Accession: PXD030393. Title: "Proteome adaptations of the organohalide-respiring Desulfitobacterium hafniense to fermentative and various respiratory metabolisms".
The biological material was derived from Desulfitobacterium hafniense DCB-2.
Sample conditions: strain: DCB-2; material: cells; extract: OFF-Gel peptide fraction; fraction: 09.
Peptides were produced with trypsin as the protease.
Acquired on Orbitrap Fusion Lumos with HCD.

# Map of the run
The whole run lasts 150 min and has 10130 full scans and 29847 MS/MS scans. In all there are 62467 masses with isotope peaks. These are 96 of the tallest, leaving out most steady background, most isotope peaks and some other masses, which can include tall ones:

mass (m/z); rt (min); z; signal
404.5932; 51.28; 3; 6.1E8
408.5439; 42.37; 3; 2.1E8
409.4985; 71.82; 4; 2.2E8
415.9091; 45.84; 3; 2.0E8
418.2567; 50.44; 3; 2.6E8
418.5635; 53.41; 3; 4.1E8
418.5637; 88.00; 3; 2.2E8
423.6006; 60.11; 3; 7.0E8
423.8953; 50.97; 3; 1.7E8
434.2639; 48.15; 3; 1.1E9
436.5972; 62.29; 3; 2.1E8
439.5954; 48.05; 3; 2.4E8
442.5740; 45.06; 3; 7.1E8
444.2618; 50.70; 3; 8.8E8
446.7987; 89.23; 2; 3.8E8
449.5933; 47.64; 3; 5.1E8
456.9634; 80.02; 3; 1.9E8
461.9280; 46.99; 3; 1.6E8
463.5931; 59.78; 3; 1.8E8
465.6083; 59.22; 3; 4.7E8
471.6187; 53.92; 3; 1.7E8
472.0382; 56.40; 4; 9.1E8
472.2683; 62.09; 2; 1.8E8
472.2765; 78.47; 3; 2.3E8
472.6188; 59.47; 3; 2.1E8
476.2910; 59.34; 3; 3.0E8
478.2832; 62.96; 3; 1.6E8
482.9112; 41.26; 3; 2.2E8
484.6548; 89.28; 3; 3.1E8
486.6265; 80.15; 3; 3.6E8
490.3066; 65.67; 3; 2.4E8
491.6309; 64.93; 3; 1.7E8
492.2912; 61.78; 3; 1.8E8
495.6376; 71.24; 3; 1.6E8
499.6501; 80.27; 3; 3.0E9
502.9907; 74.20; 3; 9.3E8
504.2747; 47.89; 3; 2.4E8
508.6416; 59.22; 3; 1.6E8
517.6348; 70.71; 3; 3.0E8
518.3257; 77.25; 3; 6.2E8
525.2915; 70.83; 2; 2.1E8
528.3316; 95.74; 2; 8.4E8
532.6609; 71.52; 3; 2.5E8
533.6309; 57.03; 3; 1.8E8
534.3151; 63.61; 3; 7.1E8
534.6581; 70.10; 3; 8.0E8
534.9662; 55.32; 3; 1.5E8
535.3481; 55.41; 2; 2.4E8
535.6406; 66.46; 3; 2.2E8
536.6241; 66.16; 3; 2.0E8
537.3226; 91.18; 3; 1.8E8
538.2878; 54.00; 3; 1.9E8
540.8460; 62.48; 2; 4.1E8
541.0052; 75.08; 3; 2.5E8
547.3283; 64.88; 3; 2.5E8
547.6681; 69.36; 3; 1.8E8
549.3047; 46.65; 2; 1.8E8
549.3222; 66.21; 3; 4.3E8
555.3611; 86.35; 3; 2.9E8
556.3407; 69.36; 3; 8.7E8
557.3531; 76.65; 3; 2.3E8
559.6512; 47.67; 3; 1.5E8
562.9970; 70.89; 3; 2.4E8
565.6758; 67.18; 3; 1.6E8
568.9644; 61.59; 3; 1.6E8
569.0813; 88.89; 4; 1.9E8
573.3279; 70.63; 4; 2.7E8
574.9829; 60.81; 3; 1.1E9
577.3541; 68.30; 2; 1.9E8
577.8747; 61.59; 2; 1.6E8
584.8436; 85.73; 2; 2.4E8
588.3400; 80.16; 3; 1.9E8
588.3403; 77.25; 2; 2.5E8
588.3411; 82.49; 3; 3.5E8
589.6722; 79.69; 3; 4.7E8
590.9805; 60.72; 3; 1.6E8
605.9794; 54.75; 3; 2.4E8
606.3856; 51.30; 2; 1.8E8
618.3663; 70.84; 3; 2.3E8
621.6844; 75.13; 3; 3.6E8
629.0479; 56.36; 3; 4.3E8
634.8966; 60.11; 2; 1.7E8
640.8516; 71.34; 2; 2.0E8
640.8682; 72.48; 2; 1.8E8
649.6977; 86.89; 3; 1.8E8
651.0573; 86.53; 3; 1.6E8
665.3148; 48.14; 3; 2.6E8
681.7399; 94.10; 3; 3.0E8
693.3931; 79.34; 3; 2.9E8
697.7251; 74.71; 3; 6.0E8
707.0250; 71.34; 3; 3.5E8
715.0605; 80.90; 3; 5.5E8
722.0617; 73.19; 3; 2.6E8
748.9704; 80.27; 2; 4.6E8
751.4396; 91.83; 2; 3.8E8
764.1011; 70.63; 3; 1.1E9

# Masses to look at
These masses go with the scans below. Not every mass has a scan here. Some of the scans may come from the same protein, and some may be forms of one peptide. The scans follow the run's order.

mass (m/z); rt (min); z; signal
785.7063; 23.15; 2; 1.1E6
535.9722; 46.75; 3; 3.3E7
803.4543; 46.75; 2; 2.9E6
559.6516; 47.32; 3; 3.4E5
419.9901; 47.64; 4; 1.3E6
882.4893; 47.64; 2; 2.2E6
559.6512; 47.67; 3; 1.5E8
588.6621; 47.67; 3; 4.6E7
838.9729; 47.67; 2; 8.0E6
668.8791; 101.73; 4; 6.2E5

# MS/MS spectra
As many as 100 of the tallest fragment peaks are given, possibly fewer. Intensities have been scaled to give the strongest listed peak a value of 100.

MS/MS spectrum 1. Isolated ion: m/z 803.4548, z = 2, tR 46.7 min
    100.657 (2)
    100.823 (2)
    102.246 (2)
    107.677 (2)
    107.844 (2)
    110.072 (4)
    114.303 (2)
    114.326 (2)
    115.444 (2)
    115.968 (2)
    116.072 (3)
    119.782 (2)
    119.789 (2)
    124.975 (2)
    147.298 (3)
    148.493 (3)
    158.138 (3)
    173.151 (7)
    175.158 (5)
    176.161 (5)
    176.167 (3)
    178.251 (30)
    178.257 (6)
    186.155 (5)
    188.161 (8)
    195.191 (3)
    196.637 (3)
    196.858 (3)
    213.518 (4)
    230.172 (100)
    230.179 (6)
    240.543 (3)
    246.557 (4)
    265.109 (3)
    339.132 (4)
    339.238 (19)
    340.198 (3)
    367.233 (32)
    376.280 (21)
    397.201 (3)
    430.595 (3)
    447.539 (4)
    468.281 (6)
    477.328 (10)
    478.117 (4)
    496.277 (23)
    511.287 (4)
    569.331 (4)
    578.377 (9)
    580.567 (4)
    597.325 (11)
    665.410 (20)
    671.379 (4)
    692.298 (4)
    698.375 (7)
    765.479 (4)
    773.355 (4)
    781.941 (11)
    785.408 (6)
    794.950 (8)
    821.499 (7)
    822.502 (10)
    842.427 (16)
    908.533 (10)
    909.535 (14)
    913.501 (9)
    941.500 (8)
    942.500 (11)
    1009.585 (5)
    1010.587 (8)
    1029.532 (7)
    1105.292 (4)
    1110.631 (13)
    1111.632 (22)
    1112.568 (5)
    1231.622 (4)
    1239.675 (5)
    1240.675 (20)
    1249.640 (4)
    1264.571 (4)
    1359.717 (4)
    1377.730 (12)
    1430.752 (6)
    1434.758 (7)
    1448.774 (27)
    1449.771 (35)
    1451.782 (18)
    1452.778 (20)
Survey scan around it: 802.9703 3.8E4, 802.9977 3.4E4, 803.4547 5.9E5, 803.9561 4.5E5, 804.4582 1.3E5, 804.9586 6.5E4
Call: (+229.16)-HETTSGVSTTK(+229.16) - near certain
From: Putative cell wall binding repeat 2-containing protein (Dhaf_4483, B8FWI6)
Ions assigned: 110.072: Imm-H | 230.172: whole tag | 339.238: a1 | 367.233: b1 | 376.280: y1 | 468.281: a2 | 477.328: y2 | 496.277: b2 | 569.331: a3 | 578.377: y3 | 597.325: b3 | 665.410: y4 | 698.375: b4 | 785.408: b5 | 821.499: y6 | 842.427: b6 | 908.533: y7 | 913.501: a7 | 941.500: b7 | 1009.585: y8 | 1110.631: y9 | 1239.675: y10

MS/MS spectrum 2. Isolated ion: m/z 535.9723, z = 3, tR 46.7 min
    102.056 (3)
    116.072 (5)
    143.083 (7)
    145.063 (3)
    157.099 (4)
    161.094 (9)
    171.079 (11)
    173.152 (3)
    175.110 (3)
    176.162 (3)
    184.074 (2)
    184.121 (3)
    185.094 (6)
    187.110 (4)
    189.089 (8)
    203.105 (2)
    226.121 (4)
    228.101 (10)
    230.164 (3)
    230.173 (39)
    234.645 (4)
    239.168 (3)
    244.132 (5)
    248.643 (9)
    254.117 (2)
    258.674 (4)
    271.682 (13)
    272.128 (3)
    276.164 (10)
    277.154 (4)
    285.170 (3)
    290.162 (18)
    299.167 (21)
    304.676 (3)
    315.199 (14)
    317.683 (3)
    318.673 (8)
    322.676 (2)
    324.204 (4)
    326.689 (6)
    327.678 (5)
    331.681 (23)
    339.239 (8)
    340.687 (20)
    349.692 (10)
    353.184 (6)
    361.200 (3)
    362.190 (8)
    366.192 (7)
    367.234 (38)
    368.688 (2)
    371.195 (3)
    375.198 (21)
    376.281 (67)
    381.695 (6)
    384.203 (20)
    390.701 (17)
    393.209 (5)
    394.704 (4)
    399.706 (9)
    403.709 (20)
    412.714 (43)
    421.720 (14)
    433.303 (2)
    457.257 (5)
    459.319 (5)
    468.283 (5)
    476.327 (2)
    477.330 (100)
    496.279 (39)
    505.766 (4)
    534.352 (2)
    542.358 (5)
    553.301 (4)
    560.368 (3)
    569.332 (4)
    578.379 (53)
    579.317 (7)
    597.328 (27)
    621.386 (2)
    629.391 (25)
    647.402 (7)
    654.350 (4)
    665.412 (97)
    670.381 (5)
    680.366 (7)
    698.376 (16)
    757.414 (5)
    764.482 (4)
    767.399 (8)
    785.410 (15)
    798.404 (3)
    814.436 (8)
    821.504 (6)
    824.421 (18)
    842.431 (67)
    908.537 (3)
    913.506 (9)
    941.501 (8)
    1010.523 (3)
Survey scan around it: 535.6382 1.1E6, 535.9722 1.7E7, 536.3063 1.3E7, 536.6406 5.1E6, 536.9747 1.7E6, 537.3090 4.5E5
Same neutral mass as scan 1, at another charge and at about the same time. The peaks in common include that scan's b6, b7, y1, y2, y3, y4, y6 and y7.
Call: (+229.16)-HETTSGVSTTK(+229.16) - near certain
From: Putative cell wall binding repeat 2-containing protein (Dhaf_4483, B8FWI6)
Ions assigned: 102.056: Imm-E | 145.063: int SG | 157.099: int GV | 161.094: int TS-28 | 171.079: int TS-18 | 175.110: int TT-28 | 184.121: b1^2+ | 185.094: int TT-18 | 187.110: int VS | 189.089: int TS | 203.105: int TT | 226.121: int SGV-18 | 230.164: y2-18^2+ | 230.173: whole tag | 239.168: y2^2+ | 244.132: int SGV | 248.643: b2^2+ | 290.162: b3-18^2+ | 299.167: b3^2+ | 324.204: y4-18^2+ | 339.239: a1 | 340.687: b4-18^2+ | 349.692: b4^2+ | 367.234: b1 | 376.281: y1 | 384.203: b5-18^2+ | 393.209: b5^2+ | 412.714: b6-18^2+ | 421.720: b6^2+ | 459.319: y2-18 | 468.283: a2 | 477.330: y2 | 496.279: b2 | 505.766: b8-18^2+ | 560.368: y3-18 | 569.332: a3 | 578.379: y3 | 579.317: b3-18 | 597.328: b3 | 647.402: y4-18 | 665.412: y4 | 670.381: a4 | 680.366: b4-18 | 698.376: b4 | 757.414: a5 | 764.482: y5 | 767.399: b5-18 | 785.410: b5 | 814.436: a6 | 821.504: y6 | 824.421: b6-18 | 842.431: b6 | 908.537: y7 | 913.506: a7 | 941.501: b7 | 1010.523: b8-18

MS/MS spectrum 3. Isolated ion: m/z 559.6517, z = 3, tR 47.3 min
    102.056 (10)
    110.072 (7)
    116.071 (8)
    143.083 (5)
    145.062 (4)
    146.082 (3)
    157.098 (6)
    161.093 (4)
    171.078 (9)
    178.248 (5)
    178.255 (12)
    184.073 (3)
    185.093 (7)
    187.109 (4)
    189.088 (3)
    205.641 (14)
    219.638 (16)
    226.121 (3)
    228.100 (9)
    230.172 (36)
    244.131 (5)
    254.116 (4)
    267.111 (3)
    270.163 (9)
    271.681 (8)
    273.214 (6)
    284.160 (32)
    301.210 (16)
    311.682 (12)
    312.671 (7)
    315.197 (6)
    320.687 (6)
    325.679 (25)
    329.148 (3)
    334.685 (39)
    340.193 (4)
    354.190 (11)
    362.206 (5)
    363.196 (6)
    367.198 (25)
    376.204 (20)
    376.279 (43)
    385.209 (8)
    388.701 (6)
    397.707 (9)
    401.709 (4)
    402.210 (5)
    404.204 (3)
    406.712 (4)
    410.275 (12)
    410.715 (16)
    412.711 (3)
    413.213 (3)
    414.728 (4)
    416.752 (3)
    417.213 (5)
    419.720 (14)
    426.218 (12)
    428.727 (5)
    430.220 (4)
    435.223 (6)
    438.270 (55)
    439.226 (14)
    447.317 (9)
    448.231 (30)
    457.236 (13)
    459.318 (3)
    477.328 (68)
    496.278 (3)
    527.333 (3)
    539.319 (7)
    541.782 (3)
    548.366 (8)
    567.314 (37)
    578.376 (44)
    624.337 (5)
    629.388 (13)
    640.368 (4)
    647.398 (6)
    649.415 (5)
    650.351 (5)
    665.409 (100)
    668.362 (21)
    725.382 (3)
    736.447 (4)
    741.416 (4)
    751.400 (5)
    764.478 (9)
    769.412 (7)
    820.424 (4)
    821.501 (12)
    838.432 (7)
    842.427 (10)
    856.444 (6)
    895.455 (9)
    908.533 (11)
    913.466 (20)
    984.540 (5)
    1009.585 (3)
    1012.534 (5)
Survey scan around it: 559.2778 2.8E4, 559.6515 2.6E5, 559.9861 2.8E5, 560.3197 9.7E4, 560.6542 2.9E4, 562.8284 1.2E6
Compared with scan 2, this peptide measures about 71.04 Da heavier. Shared peaks include scan 2's y1, y2, y3, y4, y5, y6 and y7. Moved by the same mass, divided by the ion's charge: that scan's b1 to 438.270 (b2 here), b1^2+ to 219.638 (b2^2+ here), b2 to 567.314 (b3 here), b2^2+ to 284.160 (b3^2+ here), b3 to 668.362 (b4 here).
Call: (+229.16)-AHETTSGVSTTK(+229.16) - near certain
From: Putative cell wall binding repeat 2-containing protein (Dhaf_4483, B8FWI6)
Ions assigned: 102.056: Imm-E | 110.072: Imm-H | 145.062: int SG | 157.098: int GV | 161.093: int TS-28 | 171.078: int TS-18 | 187.109: int VS | 189.088: int TS | 219.638: b2^2+ | 226.121: int SGV-18 | 230.172: whole tag | 244.131: int SGV | 267.111: int HE | 273.214: a1 | 284.160: b3^2+ | 301.210: b1 | 325.679: b4-18^2+ | 334.685: b4^2+ | 376.204: b5-18^2+ | 376.279: y1 | 385.209: b5^2+ | 410.275: a2 | 419.720: b6-18^2+ | 428.727: b6^2+ | 438.270: b2 | 448.231: b7-18^2+ | 457.236: b7^2+ | 459.318: y2-18 | 477.328: y2 | 539.319: a3 | 567.314: b3 | 578.376: y3 | 640.368: a4 | 647.398: y4-18 | 650.351: b4-18 | 665.409: y4 | 668.362: b4 | 741.416: a5 | 751.400: b5-18 | 764.478: y5 | 769.412: b5 | 821.501: y6 | 838.432: b6-18 | 856.444: b6 | 895.455: b7-18 | 908.533: y7 | 913.466: b7 | 984.540: a8 | 1009.585: y8 | 1012.534: b8

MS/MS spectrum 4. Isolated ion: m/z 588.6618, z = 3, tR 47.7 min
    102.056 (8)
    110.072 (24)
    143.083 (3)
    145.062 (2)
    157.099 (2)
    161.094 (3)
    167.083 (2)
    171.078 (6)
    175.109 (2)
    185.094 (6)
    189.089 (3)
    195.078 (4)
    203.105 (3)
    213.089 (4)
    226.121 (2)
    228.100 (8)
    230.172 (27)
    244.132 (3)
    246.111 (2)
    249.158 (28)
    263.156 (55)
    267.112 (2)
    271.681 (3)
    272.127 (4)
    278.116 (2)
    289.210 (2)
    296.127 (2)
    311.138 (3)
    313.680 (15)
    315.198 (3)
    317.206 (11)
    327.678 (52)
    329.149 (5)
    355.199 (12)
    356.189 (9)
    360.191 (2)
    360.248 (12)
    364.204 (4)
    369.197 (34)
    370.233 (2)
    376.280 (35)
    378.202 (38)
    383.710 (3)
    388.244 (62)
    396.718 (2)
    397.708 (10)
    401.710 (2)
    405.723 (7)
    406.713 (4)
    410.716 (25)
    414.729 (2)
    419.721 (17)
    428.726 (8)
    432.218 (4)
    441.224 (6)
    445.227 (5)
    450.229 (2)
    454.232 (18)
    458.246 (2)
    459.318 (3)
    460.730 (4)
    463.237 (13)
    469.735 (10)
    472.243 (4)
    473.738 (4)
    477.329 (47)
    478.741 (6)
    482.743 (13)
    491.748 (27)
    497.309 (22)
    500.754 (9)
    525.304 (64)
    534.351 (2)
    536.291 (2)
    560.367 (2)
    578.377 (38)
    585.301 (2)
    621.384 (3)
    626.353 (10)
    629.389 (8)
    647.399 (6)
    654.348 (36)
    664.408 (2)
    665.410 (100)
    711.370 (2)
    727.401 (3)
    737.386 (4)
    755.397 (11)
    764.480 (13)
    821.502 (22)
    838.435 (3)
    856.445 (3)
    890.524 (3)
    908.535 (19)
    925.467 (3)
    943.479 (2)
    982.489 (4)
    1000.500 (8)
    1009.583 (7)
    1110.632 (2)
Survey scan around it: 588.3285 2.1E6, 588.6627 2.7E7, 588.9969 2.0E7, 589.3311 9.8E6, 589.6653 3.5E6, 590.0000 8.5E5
Relative to scan 3, the neutral mass is about 87.03 Da heavier. The peaks in common include scan 3's y1, y2, y3, y4, y5, y6, y7 and y8. Shifted by that mass, divided by the ion's charge: that scan's b1 to 388.244 (b2 here), b2 to 525.304 (b3 here), b2^2+ to 263.156 (b3^2+ here), b3 to 654.348 (b4 here), b3^2+ to 327.678 (b4^2+ here).
Call: (+229.16)-SAHETTSGVSTTK(+229.16) - near certain
From: Putative cell wall binding repeat 2-containing protein (Dhaf_4483, B8FWI6)
Ions assigned: 102.056: Imm-E | 110.072: Imm-H | 145.062: int SG | 157.099: int GV | 161.094: int TS-28 | 171.078: int TS-18 | 175.109: int TT-28 | 185.094: int TT-18 | 189.089: int TS | 203.105: int TT | 226.121: int SGV-18 | 228.100: int TSG-18 | 230.172: whole tag | 244.132: int SGV | 246.111: int TSG | 263.156: b3^2+ | 267.112: int HE | 289.210: a1 | 317.206: b1 | 327.678: b4^2+ | 360.248: a2 | 369.197: b5-18^2+ | 370.233: b2-18 | 376.280: y1 | 378.202: b5^2+ | 388.244: b2 | 419.721: b6-18^2+ | 428.726: b6^2+ | 459.318: y2-18 | 463.237: b7-18^2+ | 472.243: b7^2+ | 477.329: y2 | 491.748: b8-18^2+ | 497.309: a3 | 500.754: b8^2+ | 525.304: b3 | 560.367: y3-18 | 578.377: y3 | 626.353: a4 | 647.399: y4-18 | 654.348: b4 | 665.410: y4 | 727.401: a5 | 737.386: b5-18 | 755.397: b5 | 764.480: y5 | 821.502: y6 | 838.435: b6-18 | 856.445: b6 | 890.524: y7-18 | 908.535: y7 | 925.467: b7-18 | 943.479: b7 | 982.489: b8-18 | 1000.500: b8 | 1009.583: y8 | 1110.632: y9

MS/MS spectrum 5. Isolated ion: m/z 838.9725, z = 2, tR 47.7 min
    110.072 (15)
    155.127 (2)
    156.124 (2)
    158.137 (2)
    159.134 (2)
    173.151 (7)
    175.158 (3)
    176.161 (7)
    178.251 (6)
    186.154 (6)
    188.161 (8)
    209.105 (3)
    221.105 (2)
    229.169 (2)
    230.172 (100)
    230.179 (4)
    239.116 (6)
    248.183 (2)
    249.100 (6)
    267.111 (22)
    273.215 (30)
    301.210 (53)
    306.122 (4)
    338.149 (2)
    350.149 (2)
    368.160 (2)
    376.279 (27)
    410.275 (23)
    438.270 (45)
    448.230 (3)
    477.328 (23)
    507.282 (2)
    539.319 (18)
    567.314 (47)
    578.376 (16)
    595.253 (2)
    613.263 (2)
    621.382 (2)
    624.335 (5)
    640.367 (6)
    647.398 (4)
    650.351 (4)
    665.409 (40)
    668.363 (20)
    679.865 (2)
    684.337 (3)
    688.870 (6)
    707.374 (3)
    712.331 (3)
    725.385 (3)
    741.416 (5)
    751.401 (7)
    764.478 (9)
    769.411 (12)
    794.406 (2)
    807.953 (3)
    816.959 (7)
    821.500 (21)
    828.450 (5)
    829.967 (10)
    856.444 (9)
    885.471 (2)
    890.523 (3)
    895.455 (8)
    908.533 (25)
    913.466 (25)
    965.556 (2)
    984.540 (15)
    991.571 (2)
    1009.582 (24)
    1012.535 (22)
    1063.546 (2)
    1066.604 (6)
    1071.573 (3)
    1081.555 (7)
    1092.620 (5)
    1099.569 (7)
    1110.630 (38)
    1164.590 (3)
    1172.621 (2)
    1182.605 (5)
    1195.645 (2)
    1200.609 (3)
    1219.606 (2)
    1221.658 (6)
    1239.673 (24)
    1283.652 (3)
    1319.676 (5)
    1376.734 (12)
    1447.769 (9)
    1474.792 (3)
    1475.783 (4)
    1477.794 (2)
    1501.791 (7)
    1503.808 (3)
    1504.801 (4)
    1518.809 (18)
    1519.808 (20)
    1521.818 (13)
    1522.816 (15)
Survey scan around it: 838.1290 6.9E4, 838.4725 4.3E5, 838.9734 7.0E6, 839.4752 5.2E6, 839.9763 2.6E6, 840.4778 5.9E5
The same neutral mass as scan 3, at another charge and at about the same time. Recurring here: that scan's y1, y2, y3, y4, y5, y6, y7 and y8.
Call: (+229.16)-AHETTSGVSTTK(+229.16) - near certain
From: Putative cell wall binding repeat 2-containing protein (Dhaf_4483, B8FWI6)
Ions assigned: 110.072: Imm-H | 230.172: whole tag | 239.116: int HE-28 | 249.100: int HE-18 | 267.111: int HE | 273.215: a1 | 301.210: b1 | 350.149: int HET-18 | 368.160: int HET | 376.279: y1 | 410.275: a2 | 438.270: b2 | 448.230: b7-18^2+ | 477.328: y2 | 539.319: a3 | 567.314: b3 | 578.376: y3 | 640.367: a4 | 647.398: y4-18 | 650.351: b4-18 | 665.409: y4 | 668.363: b4 | 679.865: y11-18^2+ | 688.870: y11^2+ | 741.416: a5 | 751.401: b5-18 | 764.478: y5 | 769.411: b5 | 821.500: y6 | 828.450: a6 | 829.967: precursor-18^2+ | 856.444: b6 | 885.471: a7 | 890.523: y7-18 | 895.455: b7-18 | 908.533: y7 | 913.466: b7 | 984.540: a8 | 991.571: y8-18 | 1009.582: y8 | 1012.535: b8 | 1071.573: a9 | 1081.555: b9-18 | 1092.620: y9-18 | 1099.569: b9 | 1110.630: y9 | 1172.621: a10 | 1182.605: b10-18 | 1200.609: b10 | 1221.658: y10-18 | 1239.673: y10 | 1283.652: b11-18 | 1376.734: y11

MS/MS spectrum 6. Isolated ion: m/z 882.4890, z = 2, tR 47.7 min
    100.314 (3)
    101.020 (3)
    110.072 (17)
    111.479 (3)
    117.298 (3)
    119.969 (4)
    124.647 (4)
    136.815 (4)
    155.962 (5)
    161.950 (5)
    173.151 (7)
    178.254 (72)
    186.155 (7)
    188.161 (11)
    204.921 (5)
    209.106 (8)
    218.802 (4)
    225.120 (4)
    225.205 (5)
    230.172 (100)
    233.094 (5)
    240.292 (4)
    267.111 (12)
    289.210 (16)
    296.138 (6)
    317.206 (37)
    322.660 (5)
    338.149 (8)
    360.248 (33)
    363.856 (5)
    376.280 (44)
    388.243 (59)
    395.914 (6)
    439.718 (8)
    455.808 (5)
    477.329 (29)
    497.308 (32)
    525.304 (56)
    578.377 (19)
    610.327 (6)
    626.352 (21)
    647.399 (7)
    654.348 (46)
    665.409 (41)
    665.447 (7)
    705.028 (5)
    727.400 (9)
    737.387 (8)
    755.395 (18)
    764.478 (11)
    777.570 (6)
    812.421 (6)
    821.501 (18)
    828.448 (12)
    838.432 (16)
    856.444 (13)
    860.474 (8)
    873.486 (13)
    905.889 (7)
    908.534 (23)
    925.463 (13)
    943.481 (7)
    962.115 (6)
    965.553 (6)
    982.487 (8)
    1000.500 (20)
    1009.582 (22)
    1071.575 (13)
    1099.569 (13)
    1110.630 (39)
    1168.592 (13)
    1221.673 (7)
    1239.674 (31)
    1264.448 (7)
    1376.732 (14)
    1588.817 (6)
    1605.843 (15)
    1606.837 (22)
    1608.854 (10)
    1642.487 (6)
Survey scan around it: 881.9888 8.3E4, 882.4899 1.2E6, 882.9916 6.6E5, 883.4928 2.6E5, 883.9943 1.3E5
Same neutral mass as scan 4, in a different charge state and at about the same time. Shared peaks include that scan's y2, y3, y4, y5, y6, y7, y8 and y9.
Call: (+229.16)-SAHETTSGVSTTK(+229.16) - near certain
From: Putative cell wall binding repeat 2-containing protein (Dhaf_4483, B8FWI6)
Ions assigned: 110.072: Imm-H | 209.106: int AH | 230.172: whole tag | 267.111: int HE | 289.210: a1 | 317.206: b1 | 338.149: int AHE | 360.248: a2 | 376.280: y1 | 388.243: b2 | 477.329: y2 | 497.308: a3 | 525.304: b3 | 578.377: y3 | 626.352: a4 | 647.399: y4-18 | 654.348: b4 | 665.409: y4 | 727.400: a5 | 737.387: b5-18 | 755.395: b5 | 764.478: y5 | 821.501: y6 | 828.448: a6 | 838.432: b6-18 | 856.444: b6 | 873.486: precursor-18^2+ | 908.534: y7 | 925.463: b7-18 | 943.481: b7 | 982.487: b8-18 | 1000.500: b8 | 1009.582: y8 | 1071.575: a9 | 1099.569: b9 | 1110.630: y9 | 1168.592: b10-18 | 1221.673: y10-18 | 1239.674: y10 | 1376.732: y11

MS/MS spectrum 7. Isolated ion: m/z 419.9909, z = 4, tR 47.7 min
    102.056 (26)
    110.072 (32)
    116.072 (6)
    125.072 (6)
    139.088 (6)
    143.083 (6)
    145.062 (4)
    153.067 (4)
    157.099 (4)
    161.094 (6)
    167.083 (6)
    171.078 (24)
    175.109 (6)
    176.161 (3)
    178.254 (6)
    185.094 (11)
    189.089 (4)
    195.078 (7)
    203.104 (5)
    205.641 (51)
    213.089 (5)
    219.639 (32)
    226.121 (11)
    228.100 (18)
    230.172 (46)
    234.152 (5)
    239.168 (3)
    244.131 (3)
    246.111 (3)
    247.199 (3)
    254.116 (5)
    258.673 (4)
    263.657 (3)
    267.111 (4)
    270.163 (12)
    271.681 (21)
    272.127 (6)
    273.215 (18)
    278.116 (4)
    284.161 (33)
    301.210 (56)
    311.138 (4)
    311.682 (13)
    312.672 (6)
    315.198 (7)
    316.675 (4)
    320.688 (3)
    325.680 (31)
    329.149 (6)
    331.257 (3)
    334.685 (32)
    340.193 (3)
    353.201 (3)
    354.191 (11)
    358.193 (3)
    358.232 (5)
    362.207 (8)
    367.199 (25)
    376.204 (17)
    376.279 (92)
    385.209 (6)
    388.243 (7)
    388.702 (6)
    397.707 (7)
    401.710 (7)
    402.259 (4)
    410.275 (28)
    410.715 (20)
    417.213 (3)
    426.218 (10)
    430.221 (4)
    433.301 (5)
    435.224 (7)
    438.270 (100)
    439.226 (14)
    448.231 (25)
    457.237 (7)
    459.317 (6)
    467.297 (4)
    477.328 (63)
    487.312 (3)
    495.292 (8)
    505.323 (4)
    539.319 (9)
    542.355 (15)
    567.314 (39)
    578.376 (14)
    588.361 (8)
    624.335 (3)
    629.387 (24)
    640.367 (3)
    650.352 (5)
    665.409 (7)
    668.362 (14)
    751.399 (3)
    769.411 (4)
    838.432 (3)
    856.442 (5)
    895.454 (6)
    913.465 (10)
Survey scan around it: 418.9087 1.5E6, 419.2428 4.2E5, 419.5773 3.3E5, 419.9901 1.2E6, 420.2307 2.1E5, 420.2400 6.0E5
The same neutral mass as scan 3, at another charge and at about the same time. Recurring here: that scan's b5^2+, b6, b7, b7^2+, y1, y2, y3 and y4.
Call: (+229.16)-AHETTSGVSTTK(+229.16) - near certain
From: Putative cell wall binding repeat 2-containing protein (Dhaf_4483, B8FWI6)
Ions assigned: 102.056: Imm-E | 110.072: Imm-H | 145.062: int SG | 157.099: int GV | 161.094: int TS-28 | 171.078: int TS-18 | 175.109: int TT-28 | 185.094: int TT-18 | 189.089: int TS | 203.104: int TT | 219.639: b2^2+ | 226.121: int SGV-18 | 228.100: int TSG-18 | 230.172: whole tag | 239.168: y2^2+ | 244.131: int SGV | 246.111: int TSG | 267.111: int HE | 273.215: a1 | 284.161: b3^2+ | 301.210: b1 | 325.680: b4-18^2+ | 334.685: b4^2+ | 376.204: b5-18^2+ | 376.279: y1 | 385.209: b5^2+ | 410.275: a2 | 438.270: b2 | 448.231: b7-18^2+ | 457.237: b7^2+ | 459.317: y2-18 | 477.328: y2 | 539.319: a3 | 567.314: b3 | 578.376: y3 | 640.367: a4 | 650.352: b4-18 | 665.409: y4 | 668.362: b4 | 751.399: b5-18 | 769.411: b5 | 838.432: b6-18 | 856.442: b6 | 895.454: b7-18 | 913.465: b7

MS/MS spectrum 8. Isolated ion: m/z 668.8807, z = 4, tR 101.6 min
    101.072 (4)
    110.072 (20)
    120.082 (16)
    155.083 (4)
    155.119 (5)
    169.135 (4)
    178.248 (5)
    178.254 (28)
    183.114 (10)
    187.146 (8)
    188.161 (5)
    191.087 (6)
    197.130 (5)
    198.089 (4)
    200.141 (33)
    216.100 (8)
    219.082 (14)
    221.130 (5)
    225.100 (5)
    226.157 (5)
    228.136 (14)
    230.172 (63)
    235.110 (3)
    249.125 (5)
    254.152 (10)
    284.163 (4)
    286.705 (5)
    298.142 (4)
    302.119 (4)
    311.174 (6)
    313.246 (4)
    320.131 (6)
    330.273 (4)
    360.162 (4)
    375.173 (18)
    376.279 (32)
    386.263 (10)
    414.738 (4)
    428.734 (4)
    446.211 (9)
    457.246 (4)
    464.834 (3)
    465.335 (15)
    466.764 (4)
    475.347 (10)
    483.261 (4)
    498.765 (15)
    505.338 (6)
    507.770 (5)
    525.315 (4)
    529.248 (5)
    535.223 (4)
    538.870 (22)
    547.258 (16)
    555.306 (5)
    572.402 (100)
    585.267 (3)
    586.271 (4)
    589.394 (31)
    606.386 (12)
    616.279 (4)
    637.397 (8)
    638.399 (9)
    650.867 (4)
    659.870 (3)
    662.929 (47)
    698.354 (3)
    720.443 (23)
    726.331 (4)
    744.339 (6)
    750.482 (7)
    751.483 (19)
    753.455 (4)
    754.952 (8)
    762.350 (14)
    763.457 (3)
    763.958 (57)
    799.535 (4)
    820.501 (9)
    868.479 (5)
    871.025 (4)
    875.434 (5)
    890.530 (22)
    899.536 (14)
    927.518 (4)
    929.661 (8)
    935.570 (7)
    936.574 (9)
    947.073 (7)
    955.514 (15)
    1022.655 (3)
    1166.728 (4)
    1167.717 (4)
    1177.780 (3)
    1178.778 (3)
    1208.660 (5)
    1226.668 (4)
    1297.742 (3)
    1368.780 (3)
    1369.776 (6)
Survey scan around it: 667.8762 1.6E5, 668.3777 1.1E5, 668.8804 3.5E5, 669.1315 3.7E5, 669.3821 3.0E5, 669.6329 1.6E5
Call: NLM(+15.99)ATSQIGTLSDFTFK(+229.16)PVK(+229.16) - near certain
From: Putative cell wall binding repeat 2-containing protein (Dhaf_4483, B8FWI6)
Ions assigned: 101.072: Imm-Q | 120.082: Imm-F | 169.135: int PV-28 | 191.087: int M(+15.99)A-28 | 197.130: int PV | 198.089: int SQ-18 | 200.141: a2 | 216.100: int SQ | 219.082: int M(+15.99)A | 221.130: int FT-28 | 228.136: b2 | 230.172: whole tag | 249.125: int FT | 286.705: y3^2+ | 302.119: int M(+15.99)AT-18 | 311.174: b3-64 | 320.131: int M(+15.99)AT | 375.173: b3 | 376.279: y1 | 446.211: b4 | 465.335: y4^2+ | 475.347: y2 | 483.261: b5-64 | 505.338: int FK(+229.16) | 529.248: b5-18 | 538.870: y5^2+ | 547.258: b5 | 572.402: y3 | 589.394: y6^2+ | 606.386: int TFK(+229.16) | 616.279: b6-18 | 662.929: y7^2+ | 698.354: b7-64 | 720.443: y8^2+ | 744.339: b7-18 | 753.455: int FTFK(+229.16) | 754.952: y9-18^2+ | 762.350: b7 | 763.958: y9^2+ | 820.501: y10^2+ | 871.025: y11^2+ | 875.434: b8 | 890.530: y12-18^2+ | 899.536: y12^2+ | 929.661: y4 | 947.073: y13-18^2+ | 1177.780: y6 | 1178.778: y6 iso1

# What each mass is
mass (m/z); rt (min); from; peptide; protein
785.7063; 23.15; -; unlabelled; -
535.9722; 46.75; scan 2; (+229.16)-HETTSGVSTTK(+229.16); Putative cell wall binding repeat 2-containing protein (B8FWI6)
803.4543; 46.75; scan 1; (+229.16)-HETTSGVSTTK(+229.16); Putative cell wall binding repeat 2-containing protein (B8FWI6)
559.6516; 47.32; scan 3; (+229.16)-AHETTSGVSTTK(+229.16); Putative cell wall binding repeat 2-containing protein (B8FWI6)
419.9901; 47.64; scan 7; (+229.16)-AHETTSGVSTTK(+229.16); Putative cell wall binding repeat 2-containing protein (B8FWI6)
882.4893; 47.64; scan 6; (+229.16)-SAHETTSGVSTTK(+229.16); Putative cell wall binding repeat 2-containing protein (B8FWI6)
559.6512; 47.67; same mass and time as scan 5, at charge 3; (+229.16)-AHETTSGVSTTK(+229.16); Putative cell wall binding repeat 2-containing protein (B8FWI6)
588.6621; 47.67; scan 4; (+229.16)-SAHETTSGVSTTK(+229.16); Putative cell wall binding repeat 2-containing protein (B8FWI6)
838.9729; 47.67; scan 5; (+229.16)-AHETTSGVSTTK(+229.16); Putative cell wall binding repeat 2-containing protein (B8FWI6)
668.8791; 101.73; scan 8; NLM(+15.99)ATSQIGTLSDFTFK(+229.16)PVK(+229.16); Putative cell wall binding repeat 2-containing protein (B8FWI6)

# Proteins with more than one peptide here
- Scans 1, 2, 3, 4, 5, 6, 7 and 8: 4 peptides of Putative cell wall binding repeat 2-containing protein (Dhaf_4483, B8FWI6). These scans cover residues 481-513 of its 1135 residues.